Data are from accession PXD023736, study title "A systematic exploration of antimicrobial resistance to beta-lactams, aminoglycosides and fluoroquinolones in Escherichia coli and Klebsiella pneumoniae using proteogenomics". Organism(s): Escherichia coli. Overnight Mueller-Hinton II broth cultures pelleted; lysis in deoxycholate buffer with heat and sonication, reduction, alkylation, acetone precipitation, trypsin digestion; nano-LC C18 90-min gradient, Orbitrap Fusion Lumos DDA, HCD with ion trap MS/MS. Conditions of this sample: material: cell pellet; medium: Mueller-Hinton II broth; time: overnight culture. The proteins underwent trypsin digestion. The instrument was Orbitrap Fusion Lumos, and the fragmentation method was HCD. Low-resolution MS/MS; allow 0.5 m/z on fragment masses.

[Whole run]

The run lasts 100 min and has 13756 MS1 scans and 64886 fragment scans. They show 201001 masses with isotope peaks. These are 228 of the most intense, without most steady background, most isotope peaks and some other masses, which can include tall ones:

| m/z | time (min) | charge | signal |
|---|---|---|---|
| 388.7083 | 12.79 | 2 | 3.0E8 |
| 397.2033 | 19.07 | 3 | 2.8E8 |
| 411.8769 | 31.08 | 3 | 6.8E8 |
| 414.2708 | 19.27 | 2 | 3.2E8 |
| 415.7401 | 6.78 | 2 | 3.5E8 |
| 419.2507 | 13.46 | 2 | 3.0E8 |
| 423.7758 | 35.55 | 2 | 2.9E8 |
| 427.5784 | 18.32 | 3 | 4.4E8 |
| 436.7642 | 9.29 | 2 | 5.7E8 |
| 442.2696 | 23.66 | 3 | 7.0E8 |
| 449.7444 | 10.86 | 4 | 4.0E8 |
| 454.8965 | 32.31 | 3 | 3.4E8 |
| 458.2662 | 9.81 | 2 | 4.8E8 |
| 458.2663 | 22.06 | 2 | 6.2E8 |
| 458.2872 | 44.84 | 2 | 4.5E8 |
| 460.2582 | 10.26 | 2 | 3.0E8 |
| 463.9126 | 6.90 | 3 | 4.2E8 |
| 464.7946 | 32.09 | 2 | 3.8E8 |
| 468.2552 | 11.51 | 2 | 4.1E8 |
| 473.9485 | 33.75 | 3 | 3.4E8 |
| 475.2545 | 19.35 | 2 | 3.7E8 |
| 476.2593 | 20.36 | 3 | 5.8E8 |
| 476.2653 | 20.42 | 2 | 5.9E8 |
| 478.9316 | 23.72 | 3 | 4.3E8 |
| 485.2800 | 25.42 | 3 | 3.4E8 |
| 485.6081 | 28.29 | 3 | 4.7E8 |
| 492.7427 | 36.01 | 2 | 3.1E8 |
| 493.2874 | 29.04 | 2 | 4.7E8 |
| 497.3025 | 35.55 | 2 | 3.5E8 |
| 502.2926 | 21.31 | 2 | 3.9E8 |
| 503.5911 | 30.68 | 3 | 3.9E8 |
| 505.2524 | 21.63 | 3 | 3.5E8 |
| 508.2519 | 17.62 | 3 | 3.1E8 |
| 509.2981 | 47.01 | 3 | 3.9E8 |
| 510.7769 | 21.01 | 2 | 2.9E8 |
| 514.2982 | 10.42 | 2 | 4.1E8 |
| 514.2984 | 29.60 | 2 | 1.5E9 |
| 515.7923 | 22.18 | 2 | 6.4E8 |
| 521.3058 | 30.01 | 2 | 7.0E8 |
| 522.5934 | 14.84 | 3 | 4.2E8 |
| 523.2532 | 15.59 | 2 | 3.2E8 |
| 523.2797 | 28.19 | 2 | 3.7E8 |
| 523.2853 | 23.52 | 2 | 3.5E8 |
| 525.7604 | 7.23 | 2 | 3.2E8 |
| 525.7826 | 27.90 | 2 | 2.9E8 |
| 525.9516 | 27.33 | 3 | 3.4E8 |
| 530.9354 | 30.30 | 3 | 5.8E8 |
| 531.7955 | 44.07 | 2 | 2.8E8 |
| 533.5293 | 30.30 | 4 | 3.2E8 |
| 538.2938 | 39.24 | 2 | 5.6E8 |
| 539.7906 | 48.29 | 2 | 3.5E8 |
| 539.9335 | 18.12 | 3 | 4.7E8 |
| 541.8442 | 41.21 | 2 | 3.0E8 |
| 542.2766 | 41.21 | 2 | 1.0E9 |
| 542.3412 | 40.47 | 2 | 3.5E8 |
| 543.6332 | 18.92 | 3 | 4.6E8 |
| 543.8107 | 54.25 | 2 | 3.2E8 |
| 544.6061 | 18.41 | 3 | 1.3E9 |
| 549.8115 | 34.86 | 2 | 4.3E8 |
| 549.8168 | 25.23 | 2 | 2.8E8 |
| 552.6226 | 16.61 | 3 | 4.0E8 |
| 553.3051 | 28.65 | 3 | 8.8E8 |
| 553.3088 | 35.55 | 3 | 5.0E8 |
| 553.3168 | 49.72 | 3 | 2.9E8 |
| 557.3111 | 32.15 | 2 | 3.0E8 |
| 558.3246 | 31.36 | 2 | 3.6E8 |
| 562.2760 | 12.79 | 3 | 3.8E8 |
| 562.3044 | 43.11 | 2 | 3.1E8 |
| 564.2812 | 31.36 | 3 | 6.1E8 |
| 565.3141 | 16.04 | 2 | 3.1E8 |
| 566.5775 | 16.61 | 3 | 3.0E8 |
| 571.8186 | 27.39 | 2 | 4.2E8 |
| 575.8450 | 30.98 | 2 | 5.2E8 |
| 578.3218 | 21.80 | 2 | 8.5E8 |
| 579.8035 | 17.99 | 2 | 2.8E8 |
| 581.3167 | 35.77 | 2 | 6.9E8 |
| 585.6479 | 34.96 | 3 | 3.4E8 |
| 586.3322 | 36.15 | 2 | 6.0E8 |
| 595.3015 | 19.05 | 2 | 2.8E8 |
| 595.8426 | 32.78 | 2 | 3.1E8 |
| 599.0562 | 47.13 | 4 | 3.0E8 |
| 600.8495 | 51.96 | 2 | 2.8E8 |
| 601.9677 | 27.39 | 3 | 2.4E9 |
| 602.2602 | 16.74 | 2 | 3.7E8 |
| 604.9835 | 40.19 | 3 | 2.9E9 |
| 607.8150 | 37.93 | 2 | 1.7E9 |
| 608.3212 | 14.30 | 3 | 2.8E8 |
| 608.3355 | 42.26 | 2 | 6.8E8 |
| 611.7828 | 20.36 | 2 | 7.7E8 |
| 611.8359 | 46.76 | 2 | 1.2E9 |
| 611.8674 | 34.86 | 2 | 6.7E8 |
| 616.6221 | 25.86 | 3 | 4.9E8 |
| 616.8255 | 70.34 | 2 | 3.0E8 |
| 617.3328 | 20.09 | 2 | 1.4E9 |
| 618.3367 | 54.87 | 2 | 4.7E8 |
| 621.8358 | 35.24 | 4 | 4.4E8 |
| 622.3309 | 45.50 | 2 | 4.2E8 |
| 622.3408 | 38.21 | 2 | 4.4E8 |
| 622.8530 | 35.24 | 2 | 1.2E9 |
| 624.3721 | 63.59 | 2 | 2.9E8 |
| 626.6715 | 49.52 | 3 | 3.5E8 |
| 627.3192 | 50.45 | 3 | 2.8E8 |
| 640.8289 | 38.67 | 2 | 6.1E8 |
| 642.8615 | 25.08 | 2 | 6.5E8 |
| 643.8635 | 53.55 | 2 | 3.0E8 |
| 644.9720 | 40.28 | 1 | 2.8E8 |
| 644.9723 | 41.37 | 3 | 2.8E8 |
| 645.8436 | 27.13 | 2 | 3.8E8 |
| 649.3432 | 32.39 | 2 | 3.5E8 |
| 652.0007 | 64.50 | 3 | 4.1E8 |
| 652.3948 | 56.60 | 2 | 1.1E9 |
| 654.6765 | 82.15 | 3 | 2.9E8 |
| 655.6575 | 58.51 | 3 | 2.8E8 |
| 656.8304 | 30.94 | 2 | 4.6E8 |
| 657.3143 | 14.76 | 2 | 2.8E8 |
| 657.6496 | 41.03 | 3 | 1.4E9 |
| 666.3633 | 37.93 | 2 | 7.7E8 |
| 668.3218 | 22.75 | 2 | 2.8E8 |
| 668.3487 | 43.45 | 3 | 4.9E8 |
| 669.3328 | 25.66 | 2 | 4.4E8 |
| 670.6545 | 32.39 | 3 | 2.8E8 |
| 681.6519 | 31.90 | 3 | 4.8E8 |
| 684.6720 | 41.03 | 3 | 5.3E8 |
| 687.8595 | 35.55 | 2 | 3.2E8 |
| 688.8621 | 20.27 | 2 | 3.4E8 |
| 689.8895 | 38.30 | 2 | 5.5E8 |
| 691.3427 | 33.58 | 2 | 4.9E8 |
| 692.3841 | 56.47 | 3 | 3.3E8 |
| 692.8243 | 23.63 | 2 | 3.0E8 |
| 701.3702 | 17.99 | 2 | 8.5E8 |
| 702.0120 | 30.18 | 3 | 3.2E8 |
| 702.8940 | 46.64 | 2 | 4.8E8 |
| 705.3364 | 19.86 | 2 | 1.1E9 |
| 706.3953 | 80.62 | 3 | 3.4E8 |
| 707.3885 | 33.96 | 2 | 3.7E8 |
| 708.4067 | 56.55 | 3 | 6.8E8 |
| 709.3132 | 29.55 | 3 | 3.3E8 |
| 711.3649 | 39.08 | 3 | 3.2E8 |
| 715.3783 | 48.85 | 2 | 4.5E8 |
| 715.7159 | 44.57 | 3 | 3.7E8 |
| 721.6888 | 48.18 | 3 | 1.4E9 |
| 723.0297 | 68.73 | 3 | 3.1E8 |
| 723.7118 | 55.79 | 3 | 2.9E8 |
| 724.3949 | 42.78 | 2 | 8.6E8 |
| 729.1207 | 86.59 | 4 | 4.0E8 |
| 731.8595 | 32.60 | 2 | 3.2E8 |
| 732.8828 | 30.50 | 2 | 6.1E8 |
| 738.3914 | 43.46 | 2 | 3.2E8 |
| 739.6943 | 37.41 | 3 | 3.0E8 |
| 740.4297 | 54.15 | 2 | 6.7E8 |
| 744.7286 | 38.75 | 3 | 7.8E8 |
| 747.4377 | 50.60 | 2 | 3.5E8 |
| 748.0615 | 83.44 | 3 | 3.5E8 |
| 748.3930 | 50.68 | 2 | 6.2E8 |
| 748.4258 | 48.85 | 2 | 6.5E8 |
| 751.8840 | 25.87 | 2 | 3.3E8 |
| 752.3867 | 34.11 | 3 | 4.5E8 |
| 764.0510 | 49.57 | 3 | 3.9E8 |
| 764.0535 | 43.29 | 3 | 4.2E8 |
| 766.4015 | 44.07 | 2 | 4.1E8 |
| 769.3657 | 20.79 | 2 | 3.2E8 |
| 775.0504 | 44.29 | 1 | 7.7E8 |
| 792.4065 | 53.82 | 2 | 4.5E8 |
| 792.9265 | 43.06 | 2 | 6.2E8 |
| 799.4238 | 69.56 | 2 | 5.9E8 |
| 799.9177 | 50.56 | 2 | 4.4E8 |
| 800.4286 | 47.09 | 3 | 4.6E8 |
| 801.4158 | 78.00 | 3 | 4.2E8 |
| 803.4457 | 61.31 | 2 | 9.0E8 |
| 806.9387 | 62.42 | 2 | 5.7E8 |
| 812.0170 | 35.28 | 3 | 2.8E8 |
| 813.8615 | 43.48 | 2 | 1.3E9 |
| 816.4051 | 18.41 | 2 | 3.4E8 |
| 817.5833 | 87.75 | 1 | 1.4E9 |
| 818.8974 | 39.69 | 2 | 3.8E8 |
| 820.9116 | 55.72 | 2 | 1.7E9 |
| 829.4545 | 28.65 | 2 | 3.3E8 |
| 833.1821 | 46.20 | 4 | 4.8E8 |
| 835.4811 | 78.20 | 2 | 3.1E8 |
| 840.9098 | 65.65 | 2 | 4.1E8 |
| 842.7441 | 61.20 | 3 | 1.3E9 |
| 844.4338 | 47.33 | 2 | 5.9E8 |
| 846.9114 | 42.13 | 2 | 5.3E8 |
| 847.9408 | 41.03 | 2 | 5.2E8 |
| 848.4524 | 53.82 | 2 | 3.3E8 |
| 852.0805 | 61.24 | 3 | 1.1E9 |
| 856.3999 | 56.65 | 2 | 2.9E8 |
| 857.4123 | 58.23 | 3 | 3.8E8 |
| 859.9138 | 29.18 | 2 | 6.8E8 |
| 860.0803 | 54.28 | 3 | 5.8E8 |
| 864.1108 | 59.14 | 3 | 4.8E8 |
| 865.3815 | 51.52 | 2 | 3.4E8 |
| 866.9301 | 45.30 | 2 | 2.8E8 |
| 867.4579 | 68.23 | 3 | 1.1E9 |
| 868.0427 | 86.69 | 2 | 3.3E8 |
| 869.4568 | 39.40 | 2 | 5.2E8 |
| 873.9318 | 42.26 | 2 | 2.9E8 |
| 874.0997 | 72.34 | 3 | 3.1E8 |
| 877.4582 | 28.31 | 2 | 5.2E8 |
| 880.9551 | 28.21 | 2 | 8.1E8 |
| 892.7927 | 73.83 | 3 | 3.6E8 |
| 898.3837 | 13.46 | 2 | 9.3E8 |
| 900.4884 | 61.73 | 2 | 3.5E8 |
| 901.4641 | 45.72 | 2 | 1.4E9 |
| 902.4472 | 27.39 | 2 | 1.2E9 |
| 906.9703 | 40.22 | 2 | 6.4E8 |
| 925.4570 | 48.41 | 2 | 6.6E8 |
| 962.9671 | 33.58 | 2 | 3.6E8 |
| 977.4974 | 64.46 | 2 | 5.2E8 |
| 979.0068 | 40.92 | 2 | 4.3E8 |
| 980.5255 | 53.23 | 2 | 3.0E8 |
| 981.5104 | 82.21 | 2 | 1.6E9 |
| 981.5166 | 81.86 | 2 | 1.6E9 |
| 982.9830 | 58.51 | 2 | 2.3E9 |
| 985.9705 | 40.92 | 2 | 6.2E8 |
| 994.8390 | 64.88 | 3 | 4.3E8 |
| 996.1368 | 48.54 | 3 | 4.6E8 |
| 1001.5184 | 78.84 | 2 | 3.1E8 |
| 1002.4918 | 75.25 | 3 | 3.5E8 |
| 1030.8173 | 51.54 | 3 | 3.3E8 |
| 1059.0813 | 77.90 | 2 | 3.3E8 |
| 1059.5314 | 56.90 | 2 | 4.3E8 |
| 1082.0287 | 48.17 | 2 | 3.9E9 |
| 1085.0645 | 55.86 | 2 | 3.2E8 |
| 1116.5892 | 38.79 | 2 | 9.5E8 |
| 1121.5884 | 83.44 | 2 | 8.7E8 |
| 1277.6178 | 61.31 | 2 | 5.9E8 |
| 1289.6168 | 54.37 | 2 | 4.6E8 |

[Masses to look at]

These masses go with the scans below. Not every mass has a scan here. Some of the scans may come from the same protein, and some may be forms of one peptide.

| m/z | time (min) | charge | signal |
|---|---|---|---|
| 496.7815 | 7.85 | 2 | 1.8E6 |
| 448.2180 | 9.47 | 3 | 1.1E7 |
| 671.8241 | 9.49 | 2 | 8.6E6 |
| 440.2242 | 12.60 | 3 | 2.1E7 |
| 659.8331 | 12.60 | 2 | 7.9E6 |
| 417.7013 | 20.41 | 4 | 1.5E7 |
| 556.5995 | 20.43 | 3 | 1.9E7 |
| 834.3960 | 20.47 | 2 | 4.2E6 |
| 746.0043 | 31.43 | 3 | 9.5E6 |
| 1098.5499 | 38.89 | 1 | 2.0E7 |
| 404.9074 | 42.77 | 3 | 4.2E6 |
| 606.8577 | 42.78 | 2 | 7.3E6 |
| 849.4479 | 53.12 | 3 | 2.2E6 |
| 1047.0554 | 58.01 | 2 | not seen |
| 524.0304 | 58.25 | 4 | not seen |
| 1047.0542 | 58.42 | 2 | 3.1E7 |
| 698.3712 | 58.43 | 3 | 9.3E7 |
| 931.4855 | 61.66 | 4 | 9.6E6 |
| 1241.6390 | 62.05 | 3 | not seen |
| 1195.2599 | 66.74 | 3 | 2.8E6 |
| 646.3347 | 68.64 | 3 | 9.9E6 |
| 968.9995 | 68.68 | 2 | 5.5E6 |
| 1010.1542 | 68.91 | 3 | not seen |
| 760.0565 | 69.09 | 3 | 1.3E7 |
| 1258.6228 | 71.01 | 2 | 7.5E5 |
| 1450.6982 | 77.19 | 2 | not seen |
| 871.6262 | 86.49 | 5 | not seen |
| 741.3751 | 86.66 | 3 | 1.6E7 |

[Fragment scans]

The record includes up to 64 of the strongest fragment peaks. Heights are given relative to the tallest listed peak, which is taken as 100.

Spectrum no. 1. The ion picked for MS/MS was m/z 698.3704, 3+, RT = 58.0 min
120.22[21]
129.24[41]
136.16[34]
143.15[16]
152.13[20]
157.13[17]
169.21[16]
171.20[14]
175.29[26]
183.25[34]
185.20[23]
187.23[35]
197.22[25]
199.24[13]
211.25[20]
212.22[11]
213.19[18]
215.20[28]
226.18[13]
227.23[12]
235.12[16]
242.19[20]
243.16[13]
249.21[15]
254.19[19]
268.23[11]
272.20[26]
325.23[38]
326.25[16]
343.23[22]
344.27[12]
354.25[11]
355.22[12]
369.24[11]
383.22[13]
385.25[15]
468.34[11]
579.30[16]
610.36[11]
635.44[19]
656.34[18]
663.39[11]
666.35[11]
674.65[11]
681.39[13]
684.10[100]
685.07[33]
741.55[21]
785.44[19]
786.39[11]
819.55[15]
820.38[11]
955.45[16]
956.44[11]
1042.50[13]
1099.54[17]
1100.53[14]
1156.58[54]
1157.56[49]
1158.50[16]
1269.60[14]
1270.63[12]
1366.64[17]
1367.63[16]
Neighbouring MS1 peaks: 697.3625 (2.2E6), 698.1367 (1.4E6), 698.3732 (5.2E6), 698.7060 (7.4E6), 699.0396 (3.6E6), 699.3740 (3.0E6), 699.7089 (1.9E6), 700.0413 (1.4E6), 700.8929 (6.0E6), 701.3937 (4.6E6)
Best match: AGLTLGVDPLGGSGIEYW(kyn)KR
Certainty: 0.85
Next best: none
From: Phosphoglucomutase (pgm, P36938)
Matched peaks: 129.24: b2, 136.16: imm. Y, 152.13: y2 2+, 157.13: y1-H2O, 175.29: y1, 242.19: b3, 325.23: b4-H2O, 343.23: b4, 635.44: y11 2+, 656.34: y4, 684.10: y12 2+, 741.55: y13 2+, 785.44: y5, 786.39: y5 iso1, 819.55: y15 2+, 955.45: y7, 956.44: y7 iso1, 1042.50: y8, 1099.54: y9, 1100.53: y9 iso1, 1156.58: y10, 1157.56: y10 iso1, 1269.60: y11, 1270.63: y11 iso1, 1366.64: y12, 1367.63: y12 iso1

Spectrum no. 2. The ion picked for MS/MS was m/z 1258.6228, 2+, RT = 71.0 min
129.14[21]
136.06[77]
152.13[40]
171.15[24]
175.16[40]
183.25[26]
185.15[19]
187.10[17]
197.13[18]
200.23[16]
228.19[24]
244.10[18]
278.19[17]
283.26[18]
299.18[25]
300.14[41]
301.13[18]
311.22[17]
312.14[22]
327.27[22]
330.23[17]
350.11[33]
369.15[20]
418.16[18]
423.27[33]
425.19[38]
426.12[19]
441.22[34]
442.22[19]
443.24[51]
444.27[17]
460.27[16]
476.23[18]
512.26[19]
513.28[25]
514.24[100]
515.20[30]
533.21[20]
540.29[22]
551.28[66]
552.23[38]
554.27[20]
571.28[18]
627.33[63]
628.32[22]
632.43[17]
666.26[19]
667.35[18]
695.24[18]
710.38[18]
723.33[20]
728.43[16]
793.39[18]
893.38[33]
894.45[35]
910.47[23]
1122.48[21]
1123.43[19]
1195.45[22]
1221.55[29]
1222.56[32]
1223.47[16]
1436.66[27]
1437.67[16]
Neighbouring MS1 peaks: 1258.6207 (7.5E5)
Best match: IGEYYNLNLTIVNDQ(deam)VDQTFR
Certainty: 0.35
Next best: IGEYYNLNLTIVN(deam)DQVDQTFR - 0.25; IGEYYNLNLTIVNDQVDQ(deam)TFR - 0.20; IGEYYNLNLTIVNDQVDQTFR via the M+1 peak - 0.05
From: Phosphoglucomutase (pgm, P36938)
Matched peaks (best match): 136.06: imm. Y, 171.15: b2, 175.16: y1, 300.14: b3, 423.27: y3, 533.21: y4-H2O, 551.28: y4, 666.26: y5, 723.33: b6-NH3, 894.45: y7, 1222.56: y10, 1223.47: y10 iso1, 1436.66: y12, 1437.67: y12 iso1

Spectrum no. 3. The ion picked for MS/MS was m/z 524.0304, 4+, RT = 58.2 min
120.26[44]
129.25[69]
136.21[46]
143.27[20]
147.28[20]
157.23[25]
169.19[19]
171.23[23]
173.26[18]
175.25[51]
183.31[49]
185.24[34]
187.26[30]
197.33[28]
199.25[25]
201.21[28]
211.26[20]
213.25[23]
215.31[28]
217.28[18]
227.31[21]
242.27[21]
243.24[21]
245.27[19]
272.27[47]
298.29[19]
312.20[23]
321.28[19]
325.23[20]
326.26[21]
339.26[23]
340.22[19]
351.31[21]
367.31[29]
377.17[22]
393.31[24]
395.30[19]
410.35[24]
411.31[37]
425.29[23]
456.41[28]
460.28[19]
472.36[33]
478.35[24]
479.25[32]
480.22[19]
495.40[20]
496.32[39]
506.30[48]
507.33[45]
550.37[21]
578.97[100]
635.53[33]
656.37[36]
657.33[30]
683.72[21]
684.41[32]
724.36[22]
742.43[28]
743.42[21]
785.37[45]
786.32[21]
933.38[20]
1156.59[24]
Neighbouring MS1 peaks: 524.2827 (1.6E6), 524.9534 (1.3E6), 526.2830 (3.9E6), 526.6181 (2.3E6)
The same neutral mass as scan 1, in a different charge state and at about the same time. The peaks in common include scan 1's b2, b3, y1, y4, y5, y10 and y11 2+.
Best match: AGLTLGVDPLGGSGIEYW(kyn)KR
Certainty: 0.85
Next best: none
From: Phosphoglucomutase (pgm, P36938)
Matched peaks: 129.25: b2, 136.21: imm. Y, 157.23: y1-H2O, 175.25: y1, 242.27: b3, 325.23: b4-H2O, 393.31: y5 2+, 456.41: b5, 478.35: y7 2+, 495.40: b6-H2O, 550.37: y9 2+, 578.97: y10 2+, 635.53: y11 2+, 656.37: y4, 785.37: y5, 786.32: y5 iso1, 1156.59: y10

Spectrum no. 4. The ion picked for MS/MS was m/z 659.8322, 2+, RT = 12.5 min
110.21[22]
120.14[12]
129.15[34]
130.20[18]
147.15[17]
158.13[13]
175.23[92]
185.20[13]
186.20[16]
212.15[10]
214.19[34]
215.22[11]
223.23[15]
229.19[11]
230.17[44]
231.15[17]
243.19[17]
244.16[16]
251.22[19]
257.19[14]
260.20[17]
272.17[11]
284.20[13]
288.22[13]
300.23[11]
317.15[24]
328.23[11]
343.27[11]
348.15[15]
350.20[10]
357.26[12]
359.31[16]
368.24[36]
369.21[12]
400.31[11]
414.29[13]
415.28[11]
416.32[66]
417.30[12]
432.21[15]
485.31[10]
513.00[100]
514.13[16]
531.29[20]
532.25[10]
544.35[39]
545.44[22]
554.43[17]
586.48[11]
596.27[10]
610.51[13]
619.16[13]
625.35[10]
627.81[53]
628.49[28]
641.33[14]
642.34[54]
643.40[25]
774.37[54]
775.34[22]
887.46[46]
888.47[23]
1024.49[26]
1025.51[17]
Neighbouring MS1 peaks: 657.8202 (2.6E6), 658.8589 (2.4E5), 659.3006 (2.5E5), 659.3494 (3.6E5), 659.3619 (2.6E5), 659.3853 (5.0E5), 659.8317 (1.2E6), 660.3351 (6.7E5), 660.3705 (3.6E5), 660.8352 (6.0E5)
Best match: FM(ox)HLDKDGAIR
Certainty: 0.99
Next best: none
From: Phosphoglucomutase (pgm, P36938)
Matched peaks: 110.21: imm. H, 158.13: y1-NH3, 175.23: y1, 288.22: y2, 359.31: y3, 414.29: b3-H2O, 416.32: y4, 417.30: y4 iso1, 432.21: b3, 513.00: y9 2+, 531.29: y5, 586.48: y10 2+, 641.33: y6-H2O, 642.34: b5-H2O or y6-NH3, 774.37: y7, 775.34: y7 iso1, 887.46: y8, 888.47: y8 iso1, 1024.49: y9, 1025.51: y9 iso1

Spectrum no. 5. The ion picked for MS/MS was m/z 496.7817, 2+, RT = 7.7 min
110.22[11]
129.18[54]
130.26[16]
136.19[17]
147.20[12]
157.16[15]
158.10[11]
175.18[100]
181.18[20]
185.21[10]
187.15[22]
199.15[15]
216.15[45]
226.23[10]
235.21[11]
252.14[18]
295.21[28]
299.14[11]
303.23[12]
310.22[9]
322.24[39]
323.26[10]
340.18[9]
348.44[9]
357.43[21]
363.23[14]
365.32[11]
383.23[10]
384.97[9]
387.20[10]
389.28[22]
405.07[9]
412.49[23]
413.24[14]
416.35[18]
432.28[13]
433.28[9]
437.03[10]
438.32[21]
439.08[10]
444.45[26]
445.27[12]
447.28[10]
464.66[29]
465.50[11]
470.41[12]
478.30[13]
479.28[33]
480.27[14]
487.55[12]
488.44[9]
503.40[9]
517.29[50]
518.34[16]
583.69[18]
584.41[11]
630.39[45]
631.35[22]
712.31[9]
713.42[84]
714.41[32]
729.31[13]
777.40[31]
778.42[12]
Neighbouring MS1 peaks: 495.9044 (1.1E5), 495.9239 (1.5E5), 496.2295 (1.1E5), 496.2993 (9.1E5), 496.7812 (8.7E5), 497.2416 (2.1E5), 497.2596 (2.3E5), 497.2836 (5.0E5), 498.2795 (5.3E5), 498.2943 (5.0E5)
Best match: SQM(ox)ITLKR
Certainty: 0.99
Next best: none
From: Magnesium and cobalt efflux protein CorC (corC, P0AE80)
Matched peaks: 157.16: y1-H2O, 175.18: y1, 199.15: b2-NH3, 216.15: b2, 303.23: y2, 363.23: b3, 416.35: y3, 517.29: y4, 518.34: y4 iso1, 630.39: y5, 631.35: y5 iso1, 777.40: y6, 778.42: y6 iso1

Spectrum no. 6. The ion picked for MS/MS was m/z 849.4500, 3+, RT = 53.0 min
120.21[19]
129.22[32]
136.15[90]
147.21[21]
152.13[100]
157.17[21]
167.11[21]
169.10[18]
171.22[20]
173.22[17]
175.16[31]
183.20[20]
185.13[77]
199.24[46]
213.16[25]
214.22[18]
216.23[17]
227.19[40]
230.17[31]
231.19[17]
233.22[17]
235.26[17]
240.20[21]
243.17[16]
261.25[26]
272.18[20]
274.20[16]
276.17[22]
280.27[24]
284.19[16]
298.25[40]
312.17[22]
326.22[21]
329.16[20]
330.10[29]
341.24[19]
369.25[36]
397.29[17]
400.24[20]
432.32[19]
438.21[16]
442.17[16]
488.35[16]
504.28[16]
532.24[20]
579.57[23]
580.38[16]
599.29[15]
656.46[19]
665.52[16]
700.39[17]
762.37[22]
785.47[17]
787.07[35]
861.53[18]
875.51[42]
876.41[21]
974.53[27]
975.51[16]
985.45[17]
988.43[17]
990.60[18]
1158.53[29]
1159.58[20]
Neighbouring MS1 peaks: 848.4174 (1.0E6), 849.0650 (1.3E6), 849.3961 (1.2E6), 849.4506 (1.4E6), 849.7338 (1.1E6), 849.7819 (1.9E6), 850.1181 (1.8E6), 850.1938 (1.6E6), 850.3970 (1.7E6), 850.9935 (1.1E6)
Best match: NVRMMVSGIVSYTRWPALSGPPK
Certainty: 0.30
Next best: none
From: Protein YfiR (yfiR, P64549), if the peptide is right
Matched peaks: 129.22: y1-H2O, 136.15: imm. Y, 147.21: y1, 171.22: y3 2+, 227.19: y2-NH3, 243.17: y5 2+, 341.24: y3, 438.21: b8 2+, 875.51: b8, 876.41: b8 iso1, 988.43: b9

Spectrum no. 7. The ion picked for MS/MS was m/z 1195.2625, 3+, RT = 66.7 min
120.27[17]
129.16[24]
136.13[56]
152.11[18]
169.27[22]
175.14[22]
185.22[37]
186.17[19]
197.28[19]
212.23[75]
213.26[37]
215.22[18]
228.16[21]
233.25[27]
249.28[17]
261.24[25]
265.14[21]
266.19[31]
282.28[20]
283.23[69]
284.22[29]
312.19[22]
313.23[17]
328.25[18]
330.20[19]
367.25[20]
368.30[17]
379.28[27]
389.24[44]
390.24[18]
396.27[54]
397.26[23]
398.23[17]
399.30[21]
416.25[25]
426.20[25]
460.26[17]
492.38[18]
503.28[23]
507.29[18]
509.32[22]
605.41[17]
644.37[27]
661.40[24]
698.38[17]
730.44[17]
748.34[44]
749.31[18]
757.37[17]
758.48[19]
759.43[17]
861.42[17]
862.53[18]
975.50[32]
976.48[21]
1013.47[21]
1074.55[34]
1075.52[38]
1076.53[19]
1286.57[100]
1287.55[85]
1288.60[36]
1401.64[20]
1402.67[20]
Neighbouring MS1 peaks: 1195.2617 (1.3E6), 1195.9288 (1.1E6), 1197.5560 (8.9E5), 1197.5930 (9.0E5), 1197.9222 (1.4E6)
Best match: no peptide assigned

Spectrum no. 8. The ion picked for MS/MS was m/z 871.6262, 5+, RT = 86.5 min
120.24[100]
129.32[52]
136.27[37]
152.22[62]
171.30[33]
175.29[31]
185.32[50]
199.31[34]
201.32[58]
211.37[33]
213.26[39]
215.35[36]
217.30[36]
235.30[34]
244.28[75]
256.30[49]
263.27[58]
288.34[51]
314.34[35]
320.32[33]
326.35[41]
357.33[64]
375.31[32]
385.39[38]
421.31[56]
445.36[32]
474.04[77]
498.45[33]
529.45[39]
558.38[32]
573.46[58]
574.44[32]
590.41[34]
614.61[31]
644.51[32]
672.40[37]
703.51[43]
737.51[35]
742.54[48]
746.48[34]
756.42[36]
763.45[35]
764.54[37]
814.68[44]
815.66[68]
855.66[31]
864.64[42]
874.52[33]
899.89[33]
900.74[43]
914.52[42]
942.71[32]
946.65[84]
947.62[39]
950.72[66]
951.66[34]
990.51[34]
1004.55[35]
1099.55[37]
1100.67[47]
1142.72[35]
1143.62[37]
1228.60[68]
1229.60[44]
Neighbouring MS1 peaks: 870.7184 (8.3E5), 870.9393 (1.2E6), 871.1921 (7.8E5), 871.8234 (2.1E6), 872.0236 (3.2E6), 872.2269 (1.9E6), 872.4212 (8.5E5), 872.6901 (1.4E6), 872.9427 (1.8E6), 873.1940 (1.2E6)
Best match: FDGTPW(kyn)STDKDGIIM(ox)C(cam)LLAAEITAVTGKNPQEHYNELAK
Certainty: 0.30
Next best: none
From: Phosphoglucomutase (pgm, P36938), if the peptide is right
Matched peaks: 120.24: imm. F, 136.27: imm. Y, 235.30: a2, 263.27: b2, 320.32: b3, 421.31: b4, 737.51: y6, 874.52: y7, 1142.72: y21 2+, 1228.60: y10, 1229.60: y10 iso1

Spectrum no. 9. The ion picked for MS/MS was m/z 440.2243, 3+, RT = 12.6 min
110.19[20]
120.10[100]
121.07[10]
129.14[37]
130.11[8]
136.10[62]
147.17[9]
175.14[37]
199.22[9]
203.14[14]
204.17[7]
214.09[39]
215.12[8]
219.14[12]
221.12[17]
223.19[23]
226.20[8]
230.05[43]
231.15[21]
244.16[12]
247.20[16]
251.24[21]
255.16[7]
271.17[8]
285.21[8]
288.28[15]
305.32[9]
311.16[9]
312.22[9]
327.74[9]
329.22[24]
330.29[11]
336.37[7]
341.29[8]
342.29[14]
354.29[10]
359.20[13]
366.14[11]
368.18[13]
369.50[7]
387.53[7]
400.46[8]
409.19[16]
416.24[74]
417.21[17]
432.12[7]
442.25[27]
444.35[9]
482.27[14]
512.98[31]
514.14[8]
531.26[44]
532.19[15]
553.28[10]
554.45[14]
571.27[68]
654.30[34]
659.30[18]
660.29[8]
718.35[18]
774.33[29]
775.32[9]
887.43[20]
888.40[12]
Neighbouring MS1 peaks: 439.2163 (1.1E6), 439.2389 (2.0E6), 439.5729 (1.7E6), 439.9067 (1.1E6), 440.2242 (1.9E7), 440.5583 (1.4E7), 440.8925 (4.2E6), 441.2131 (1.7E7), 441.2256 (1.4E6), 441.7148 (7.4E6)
The same neutral mass as scan 4, at another charge and at about the same time. Recurring here: scan 4's y1, y2, y3, y4, y5, y7, y8 and y9 2+.
Best match: FM(ox)HLDKDGAIR
Certainty: 0.99
Next best: none
From: Phosphoglucomutase (pgm, P36938)
Matched peaks: 120.10: imm. F, 175.14: y1, 271.17: y2-NH3, 288.28: y2, 359.20: y3, 387.53: y7 2+, 416.24: y4, 417.21: y4 iso1, 432.12: b3, 444.35: y8 2+, 512.98: y9 2+, 531.26: y5, 532.19: y5 iso1, 659.30: y6, 774.33: y7, 775.32: y7 iso1, 887.43: y8, 888.40: y8 iso1

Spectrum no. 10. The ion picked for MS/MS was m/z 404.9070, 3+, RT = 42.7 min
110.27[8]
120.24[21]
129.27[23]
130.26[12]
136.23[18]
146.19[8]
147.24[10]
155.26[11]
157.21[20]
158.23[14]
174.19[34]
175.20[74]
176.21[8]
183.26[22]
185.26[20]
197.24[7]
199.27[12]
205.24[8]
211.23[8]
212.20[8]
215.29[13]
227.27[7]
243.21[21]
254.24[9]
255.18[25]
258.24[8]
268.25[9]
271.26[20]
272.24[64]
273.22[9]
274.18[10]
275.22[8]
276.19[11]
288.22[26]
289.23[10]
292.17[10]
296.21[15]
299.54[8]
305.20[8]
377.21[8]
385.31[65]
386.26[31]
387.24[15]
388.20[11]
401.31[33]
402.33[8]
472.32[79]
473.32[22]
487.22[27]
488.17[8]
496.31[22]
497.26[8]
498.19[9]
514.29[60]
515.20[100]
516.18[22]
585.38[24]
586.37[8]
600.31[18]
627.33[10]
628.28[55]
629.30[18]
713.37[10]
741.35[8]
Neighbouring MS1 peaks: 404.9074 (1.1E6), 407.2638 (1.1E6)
Best match: NRDELLALIR
Certainty: 0.99
Next best: none
From: Magnesium and cobalt efflux protein CorC (corC, P0AE80)
Matched peaks: 136.23: b2 2+, 175.20: y1, 243.21: a2, 258.24: b4 2+, 288.22: y2, 401.31: y3, 402.33: y3 iso1, 472.32: y4, 473.32: y4 iso1, 487.22: a4, 498.19: b4-NH3, 515.20: b4, 516.18: b4 iso1, 585.38: y5, 586.37: y5 iso1, 628.28: b5, 629.30: b5 iso1, 741.35: b6

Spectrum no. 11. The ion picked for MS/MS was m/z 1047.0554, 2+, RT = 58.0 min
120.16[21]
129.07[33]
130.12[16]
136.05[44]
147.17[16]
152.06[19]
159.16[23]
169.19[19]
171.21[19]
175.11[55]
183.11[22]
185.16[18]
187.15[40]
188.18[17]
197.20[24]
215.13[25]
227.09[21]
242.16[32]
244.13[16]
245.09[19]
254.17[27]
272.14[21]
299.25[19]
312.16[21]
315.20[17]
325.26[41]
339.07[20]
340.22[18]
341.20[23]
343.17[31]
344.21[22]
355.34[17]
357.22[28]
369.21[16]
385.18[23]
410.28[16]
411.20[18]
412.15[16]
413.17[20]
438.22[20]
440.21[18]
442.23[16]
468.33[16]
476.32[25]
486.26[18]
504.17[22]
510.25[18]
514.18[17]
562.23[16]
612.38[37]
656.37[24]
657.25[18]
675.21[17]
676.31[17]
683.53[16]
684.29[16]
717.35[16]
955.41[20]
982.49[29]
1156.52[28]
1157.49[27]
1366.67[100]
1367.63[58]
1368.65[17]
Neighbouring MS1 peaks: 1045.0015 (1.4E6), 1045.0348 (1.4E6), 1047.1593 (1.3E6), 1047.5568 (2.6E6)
Best match: AGLTLGVDPLGGSGIEYW(kyn)KR
Certainty: 0.40
Next best: none
From: Phosphoglucomutase (pgm, P36938), if the peptide is right
Matched peaks: 129.07: b2, 136.05: imm. Y, 175.11: y1, 242.16: b3, 315.20: a4, 325.26: b4-H2O, 343.17: b4, 438.22: b5-H2O, 476.32: y3-NH3, 612.38: b7, 656.37: y4, 955.41: y7, 1156.52: y10, 1366.67: y12, 1367.63: y12 iso1

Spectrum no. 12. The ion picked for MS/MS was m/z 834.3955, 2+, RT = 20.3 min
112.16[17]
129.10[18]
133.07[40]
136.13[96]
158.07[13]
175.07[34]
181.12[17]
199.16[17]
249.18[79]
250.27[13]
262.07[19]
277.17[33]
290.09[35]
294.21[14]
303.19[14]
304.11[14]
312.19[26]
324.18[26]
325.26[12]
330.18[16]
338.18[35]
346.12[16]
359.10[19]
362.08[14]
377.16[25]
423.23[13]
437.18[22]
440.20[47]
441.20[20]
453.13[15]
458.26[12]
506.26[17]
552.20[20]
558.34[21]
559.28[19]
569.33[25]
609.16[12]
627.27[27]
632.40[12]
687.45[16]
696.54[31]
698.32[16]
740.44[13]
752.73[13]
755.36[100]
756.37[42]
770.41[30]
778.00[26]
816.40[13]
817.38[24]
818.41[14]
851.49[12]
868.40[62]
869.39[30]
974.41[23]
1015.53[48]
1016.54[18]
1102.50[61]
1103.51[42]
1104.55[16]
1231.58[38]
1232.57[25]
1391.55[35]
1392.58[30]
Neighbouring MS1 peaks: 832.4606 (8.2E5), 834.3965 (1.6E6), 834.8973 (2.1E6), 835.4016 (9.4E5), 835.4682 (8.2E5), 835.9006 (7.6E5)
Best match: IYC(cam)ESFLGEEHRK
Certainty: 0.99
Next best: none
From: Phosphoglucomutase (pgm, P36938)
Matched peaks: 129.10: y1-H2O, 136.13: imm. Y, 249.18: a2, 277.17: b2, 303.19: y2, 423.23: y3-NH3, 437.18: b3, 440.20: y3, 552.20: y4-NH3 or y9 2+, 569.33: y4, 687.45: y11-H2O 2+, 696.54: y11 2+, 698.32: y5, 755.36: y6, 756.37: y6 iso1, 778.00: y12 2+, 868.40: y7, 869.39: y7 iso1, 1015.53: y8, 1016.54: y8 iso1, 1102.50: y9, 1103.51: y9 iso1, 1231.58: y10, 1232.57: y10 iso1, 1391.55: y11, 1392.58: y11 iso1

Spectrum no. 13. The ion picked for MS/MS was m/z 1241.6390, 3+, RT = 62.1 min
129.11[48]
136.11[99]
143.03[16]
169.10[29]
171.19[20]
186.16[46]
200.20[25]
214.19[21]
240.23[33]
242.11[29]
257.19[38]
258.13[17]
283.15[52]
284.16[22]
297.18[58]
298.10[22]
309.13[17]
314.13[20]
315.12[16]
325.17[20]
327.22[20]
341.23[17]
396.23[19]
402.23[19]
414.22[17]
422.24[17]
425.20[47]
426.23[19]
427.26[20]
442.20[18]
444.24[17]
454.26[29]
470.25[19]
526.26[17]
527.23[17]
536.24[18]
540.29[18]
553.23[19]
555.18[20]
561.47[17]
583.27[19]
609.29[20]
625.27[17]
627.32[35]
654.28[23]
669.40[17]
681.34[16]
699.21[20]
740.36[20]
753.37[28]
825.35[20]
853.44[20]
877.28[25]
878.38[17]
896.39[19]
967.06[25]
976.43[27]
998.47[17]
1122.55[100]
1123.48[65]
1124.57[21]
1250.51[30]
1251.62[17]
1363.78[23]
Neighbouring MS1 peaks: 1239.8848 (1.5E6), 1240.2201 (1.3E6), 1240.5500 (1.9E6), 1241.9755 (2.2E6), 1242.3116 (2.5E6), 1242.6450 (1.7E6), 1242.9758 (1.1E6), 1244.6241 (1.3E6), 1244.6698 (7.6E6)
Best match: AGQPAQQSDLINVAQLTAQYYVLKPEAGNAEHAVK
Certainty: 0.90
Next best: none
From: Phosphoglucomutase (pgm, P36938)
Matched peaks: 129.11: b2 or y1-H2O, 136.11: imm. Y, 257.19: b3, 425.20: b5, 454.26: y4, 536.24: b6-NH3, 553.23: b6, 583.27: y5, 654.28: y6, 681.34: b7, 740.36: a8, 825.35: y8, 896.39: y9, 1122.55: y11, 1123.48: y11 iso1, 1250.51: y12 or y23 2+, 1363.78: y13

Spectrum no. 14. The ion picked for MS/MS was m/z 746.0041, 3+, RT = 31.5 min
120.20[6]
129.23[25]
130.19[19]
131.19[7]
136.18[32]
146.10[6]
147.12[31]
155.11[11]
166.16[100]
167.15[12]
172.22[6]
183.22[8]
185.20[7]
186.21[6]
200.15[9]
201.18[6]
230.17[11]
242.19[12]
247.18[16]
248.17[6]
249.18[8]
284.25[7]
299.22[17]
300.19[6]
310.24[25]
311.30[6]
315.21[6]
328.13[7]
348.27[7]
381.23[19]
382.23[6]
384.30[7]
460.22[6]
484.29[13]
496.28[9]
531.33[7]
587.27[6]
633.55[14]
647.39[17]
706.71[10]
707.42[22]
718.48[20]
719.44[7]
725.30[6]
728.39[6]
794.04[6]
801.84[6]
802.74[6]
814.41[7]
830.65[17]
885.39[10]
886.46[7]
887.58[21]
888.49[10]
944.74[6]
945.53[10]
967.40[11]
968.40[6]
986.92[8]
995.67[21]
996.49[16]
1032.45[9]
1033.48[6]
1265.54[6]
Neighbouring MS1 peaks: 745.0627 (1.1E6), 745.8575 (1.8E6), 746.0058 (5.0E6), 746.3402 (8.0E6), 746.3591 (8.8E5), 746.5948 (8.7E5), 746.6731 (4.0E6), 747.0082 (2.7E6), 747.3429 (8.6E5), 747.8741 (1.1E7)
Best match: VM(ox)TDNGW(kyn)FAARPSGTEDAYK
Certainty: 0.90
Next best: none
From: Phosphoglucomutase (pgm, P36938)
Matched peaks: 120.20: imm. F, 136.18: imm. Y, 147.12: y1, 247.18: b2, 310.24: y2, 348.27: b3, 381.23: y3, 382.23: y3 iso1, 484.29: y9 2+, 496.28: y4, 633.55: y12 2+, 706.71: y13 2+, 718.48: b13-H2O 2+, 801.84: y14 2+, 830.65: y15 2+, 887.58: y16 2+, 967.40: y9, 968.40: y9 iso1, 986.92: y18-NH3 2+ or y18-H2O 2+, 995.67: y18 2+, 1265.54: y12

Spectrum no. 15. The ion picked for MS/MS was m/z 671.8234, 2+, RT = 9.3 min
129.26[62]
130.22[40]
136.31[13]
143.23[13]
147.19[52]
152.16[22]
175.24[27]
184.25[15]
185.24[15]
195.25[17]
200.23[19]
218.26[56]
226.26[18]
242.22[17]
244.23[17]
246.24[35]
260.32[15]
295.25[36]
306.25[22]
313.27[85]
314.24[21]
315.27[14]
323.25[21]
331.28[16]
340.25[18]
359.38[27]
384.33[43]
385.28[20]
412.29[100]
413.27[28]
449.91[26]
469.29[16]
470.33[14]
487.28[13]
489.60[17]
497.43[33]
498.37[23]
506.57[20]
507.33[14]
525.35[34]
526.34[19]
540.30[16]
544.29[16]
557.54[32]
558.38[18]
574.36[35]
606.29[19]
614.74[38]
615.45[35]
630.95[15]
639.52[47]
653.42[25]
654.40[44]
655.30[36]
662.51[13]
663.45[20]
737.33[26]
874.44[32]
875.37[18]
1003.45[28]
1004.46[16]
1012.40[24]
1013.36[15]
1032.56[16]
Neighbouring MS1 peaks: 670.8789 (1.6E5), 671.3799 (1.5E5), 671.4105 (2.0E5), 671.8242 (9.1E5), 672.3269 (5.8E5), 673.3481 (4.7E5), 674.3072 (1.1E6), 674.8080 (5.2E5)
Best match: NPQEHYNELAK
Certainty: 0.99
Next best: none
From: Phosphoglucomutase (pgm, P36938)
Matched peaks: 129.26: y1-H2O, 136.31: imm. Y, 147.19: y1, 184.25: a2, 200.23: y2-H2O, 218.26: y2, 313.27: y3-H2O, 323.25: b3-NH3, 331.28: y3, 340.25: b3, 469.29: b4, 574.36: y5, 606.29: b5, 614.74: y10 2+, 737.33: y6, 874.44: y7, 875.37: y7 iso1, 1003.45: y8, 1004.46: y8 iso1, 1012.40: b8, 1013.36: b8 iso1

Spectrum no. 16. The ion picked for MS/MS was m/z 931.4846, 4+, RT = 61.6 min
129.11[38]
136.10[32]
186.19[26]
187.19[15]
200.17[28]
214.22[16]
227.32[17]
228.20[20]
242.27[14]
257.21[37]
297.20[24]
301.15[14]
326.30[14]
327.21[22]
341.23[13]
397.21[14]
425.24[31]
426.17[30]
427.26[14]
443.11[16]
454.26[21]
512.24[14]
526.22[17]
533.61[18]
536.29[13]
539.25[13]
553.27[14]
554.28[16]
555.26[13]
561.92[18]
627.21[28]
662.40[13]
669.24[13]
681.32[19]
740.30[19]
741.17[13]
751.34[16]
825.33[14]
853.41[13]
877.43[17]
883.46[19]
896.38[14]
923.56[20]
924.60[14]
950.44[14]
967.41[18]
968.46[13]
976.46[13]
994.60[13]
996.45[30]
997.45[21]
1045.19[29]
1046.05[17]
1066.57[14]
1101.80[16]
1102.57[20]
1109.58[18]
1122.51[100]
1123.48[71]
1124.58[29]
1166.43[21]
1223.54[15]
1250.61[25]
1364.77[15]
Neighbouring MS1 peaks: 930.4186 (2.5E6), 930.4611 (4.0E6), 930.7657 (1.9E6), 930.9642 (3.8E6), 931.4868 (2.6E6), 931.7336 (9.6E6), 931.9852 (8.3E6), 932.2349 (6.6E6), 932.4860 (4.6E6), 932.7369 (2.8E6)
Same neutral mass as scan 13, in a different charge state and at about the same time. The peaks in common include scan 13's b3, b5, b6, b7, y4, y8, y9 and y11.
Best match: AGQPAQQSDLINVAQLTAQYYVLKPEAGNAEHAVK
Certainty: 0.99
Next best: none
From: Phosphoglucomutase (pgm, P36938)
Matched peaks: 129.11: b2 or y1-H2O, 136.10: imm. Y, 228.20: y2-H2O, 257.21: b3, 397.21: a5, 425.24: b5, 454.26: y4, 553.27: b6, 561.92: y11 2+, 681.32: b7, 751.34: b8-NH3 or y7-NH3, 825.33: y8, 883.46: b9, 896.38: y9, 994.60: y18 2+, 996.45: b10, 997.45: b10 iso1, 1045.19: y19 2+, 1101.80: y20 2+, 1109.58: b11, 1122.51: y11, 1123.48: y11 iso1, 1223.54: b12, 1250.61: y12

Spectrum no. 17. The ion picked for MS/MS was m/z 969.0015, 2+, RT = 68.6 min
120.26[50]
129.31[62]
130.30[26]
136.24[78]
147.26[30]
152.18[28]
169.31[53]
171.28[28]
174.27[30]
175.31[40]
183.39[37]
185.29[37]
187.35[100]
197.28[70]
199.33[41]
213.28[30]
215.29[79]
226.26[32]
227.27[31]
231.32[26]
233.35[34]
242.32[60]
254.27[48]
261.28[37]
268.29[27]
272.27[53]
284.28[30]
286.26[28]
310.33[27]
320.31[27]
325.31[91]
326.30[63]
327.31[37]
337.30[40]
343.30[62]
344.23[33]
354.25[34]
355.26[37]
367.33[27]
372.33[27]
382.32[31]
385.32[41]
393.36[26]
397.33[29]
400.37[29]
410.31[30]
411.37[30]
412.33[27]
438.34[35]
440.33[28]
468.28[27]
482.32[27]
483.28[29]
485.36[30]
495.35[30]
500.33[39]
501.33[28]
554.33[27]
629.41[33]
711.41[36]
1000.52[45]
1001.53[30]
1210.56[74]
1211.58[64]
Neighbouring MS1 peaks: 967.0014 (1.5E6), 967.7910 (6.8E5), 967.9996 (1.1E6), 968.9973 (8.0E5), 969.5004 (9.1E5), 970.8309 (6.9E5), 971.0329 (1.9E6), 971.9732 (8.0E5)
Relative to scan 1, this peptide measures about 156.10 Da lighter. Recurring here: scan 1's b3 and b4. Moved by the same mass: that scan's y4 to 500.33 (y3 here), y5 to 629.41 (y4 here), y10 to 1000.52 (y9 here), y12 to 1210.56 (y11 here).
Best match: AGLTLGVDPLGGSGIEYW(kyn)K
Certainty: 0.90
Next best: none
From: Phosphoglucomutase (pgm, P36938)
Matched peaks: 136.24: imm. Y, 147.26: y1, 242.32: b3, 320.31: y2-NH3, 325.31: b4-H2O, 337.30: y2, 343.30: b4, 438.34: b5-H2O, 482.32: y3-H2O, 483.28: y3-NH3, 485.36: a6, 495.35: b6-H2O, 500.33: y3, 629.41: y4, 1000.52: y9, 1001.53: y9 iso1, 1210.56: y11, 1211.58: y11 iso1

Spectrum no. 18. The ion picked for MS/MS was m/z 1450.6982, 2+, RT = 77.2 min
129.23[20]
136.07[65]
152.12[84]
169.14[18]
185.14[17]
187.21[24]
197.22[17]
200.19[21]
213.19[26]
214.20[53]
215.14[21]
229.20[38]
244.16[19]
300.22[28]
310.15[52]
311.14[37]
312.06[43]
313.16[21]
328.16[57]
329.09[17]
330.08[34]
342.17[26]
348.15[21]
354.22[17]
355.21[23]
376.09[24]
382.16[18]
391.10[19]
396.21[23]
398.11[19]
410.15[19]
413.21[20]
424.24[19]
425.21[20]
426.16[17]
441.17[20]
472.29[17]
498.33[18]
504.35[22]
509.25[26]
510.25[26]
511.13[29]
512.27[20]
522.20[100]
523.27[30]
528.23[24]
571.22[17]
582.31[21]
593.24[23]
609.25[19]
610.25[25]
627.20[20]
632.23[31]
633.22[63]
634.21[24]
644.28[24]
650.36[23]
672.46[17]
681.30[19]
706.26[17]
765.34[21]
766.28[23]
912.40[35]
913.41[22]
Best match: VNNIGEIAAAGADM(ox)FVAGSAIFDQPDYK
Certainty: 0.90
Next best: none
From: Ribulose-phosphate 3-epimerase (rpe, P0AG09)
Matched peaks: 136.07: imm. Y, 214.20: b2, 300.22: a3, 310.15: y2, 328.16: b3, 413.21: a4, 424.24: b4-NH3, 425.21: y3, 441.17: b4, 498.33: b5, 522.20: y4, 523.27: y4 iso1, 609.25: b6-H2O, 610.25: b6-NH3, 627.20: b6, 650.36: y5, 765.34: y6, 912.40: y7, 913.41: y7 iso1

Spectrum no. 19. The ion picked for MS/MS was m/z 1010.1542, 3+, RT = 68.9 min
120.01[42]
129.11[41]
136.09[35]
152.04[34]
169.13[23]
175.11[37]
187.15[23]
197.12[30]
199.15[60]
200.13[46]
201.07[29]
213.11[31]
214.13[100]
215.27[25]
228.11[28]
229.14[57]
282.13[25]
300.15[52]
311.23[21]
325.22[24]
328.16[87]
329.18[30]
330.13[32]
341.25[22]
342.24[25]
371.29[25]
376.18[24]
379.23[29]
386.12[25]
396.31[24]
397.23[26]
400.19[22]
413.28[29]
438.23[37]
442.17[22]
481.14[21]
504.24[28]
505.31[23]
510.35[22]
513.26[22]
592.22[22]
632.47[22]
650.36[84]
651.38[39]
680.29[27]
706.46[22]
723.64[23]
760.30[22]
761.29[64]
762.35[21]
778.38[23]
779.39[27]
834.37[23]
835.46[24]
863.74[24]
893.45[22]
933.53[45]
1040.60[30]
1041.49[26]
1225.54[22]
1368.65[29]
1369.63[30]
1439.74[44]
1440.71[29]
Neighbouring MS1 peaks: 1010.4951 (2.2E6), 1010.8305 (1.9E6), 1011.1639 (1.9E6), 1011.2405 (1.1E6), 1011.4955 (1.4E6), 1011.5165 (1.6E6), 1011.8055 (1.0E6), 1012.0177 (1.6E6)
Compared with scan 18, this peptide measures about 128.06 Da heavier. Shared peaks include that scan's b2 and b3. Moved by the same mass: that scan's y2 to 438.23 (y3 here), y4 to 650.36 (y5 here), y5 to 778.38 (y6 here), y6 to 893.45 (y7 here), y7 to 1040.60 (y8 here).
Best match: VNNIGEIAAAGADM(ox)FVAGSAIFDQPDYKK
Certainty: 0.90
Next best: none
From: Ribulose-phosphate 3-epimerase (rpe, P0AG09)
Matched peaks: 120.01: imm. F, 129.11: y1-H2O, 136.09: imm. Y, 197.12: b2-NH3, 214.13: b2, 300.15: a3, 311.23: b3-NH3, 328.16: b3, 413.28: a4, 438.23: y3, 650.36: y5, 651.38: y5 iso1, 778.38: y6, 863.74: y25 3+, 893.45: y7, 1040.60: y8, 1368.65: y12, 1369.63: y12 iso1, 1439.74: y13, 1440.71: y13 iso1

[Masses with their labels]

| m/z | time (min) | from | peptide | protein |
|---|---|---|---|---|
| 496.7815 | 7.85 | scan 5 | SQM(ox)ITLKR | corC |
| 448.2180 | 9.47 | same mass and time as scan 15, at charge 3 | NPQEHYNELAK | pgm |
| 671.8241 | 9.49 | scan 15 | NPQEHYNELAK | pgm |
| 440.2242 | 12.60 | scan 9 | FM(ox)HLDKDGAIR | pgm |
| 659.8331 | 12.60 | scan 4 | FM(ox)HLDKDGAIR | pgm |
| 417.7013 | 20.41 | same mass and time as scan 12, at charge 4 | IYC(cam)ESFLGEEHRK | pgm |
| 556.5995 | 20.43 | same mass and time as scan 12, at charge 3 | IYC(cam)ESFLGEEHRK | pgm |
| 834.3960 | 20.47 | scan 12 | IYC(cam)ESFLGEEHRK | pgm |
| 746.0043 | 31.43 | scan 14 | VM(ox)TDNGW(kyn)FAARPSGTEDAYK | pgm |
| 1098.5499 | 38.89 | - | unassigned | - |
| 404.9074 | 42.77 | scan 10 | NRDELLALIR | corC |
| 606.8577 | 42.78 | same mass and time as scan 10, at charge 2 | NRDELLALIR | corC |
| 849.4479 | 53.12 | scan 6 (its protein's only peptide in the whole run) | NVRMMVSGIVSYTRWPALSGPPK (only a guess) | yfiR, if the peptide is right (rests on one peptide) |
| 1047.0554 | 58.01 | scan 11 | AGLTLGVDPLGGSGIEYW(kyn)KR (only a guess) | pgm, if the peptide is right |
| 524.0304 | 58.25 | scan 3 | AGLTLGVDPLGGSGIEYW(kyn)KR | pgm |
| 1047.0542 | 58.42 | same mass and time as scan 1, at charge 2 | AGLTLGVDPLGGSGIEYW(kyn)KR | pgm |
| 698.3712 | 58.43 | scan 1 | AGLTLGVDPLGGSGIEYW(kyn)KR | pgm |
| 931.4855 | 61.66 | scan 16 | AGQPAQQSDLINVAQLTAQYYVLKPEAGNAEHAVK | pgm |
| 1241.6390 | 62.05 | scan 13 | AGQPAQQSDLINVAQLTAQYYVLKPEAGNAEHAVK | pgm |
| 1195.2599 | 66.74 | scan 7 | unassigned | - |
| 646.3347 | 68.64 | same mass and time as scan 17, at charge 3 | AGLTLGVDPLGGSGIEYW(kyn)K | pgm |
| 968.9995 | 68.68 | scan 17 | AGLTLGVDPLGGSGIEYW(kyn)K | pgm |
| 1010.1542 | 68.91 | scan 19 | VNNIGEIAAAGADM(ox)FVAGSAIFDQPDYKK | rpe |
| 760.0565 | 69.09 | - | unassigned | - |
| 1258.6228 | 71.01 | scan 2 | IGEYYNLNLTIVNDQ(deam)VDQTFR (modification uncertain) | pgm |
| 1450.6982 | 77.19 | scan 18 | VNNIGEIAAAGADM(ox)FVAGSAIFDQPDYK | rpe |
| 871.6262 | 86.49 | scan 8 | FDGTPW(kyn)STDKDGIIM(ox)C(cam)LLAAEITAVTGKNPQEHYNELAK (only a guess) | pgm, if the peptide is right |
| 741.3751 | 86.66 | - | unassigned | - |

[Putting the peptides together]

- Scans 1, 2, 3, 4, 9, 12, 13, 14, 15, 16 and 17: 8 peptides of Phosphoglucomutase (pgm, P36938). These scans cover residues 7-41, 227-278, 428-438 and 497-529 of its 546 residues. Scans 8 and 11 may belong here too.
- Scans 5 and 10: 2 peptides of Magnesium and cobalt efflux protein CorC (corC, P0AE80). These scans cover residues 33-42 and 77-84 of its 292 residues.
- Scans 18 and 19: 2 peptides of Ribulose-phosphate 3-epimerase (rpe, P0AG09). These scans cover residues 182-210 of its 225 residues.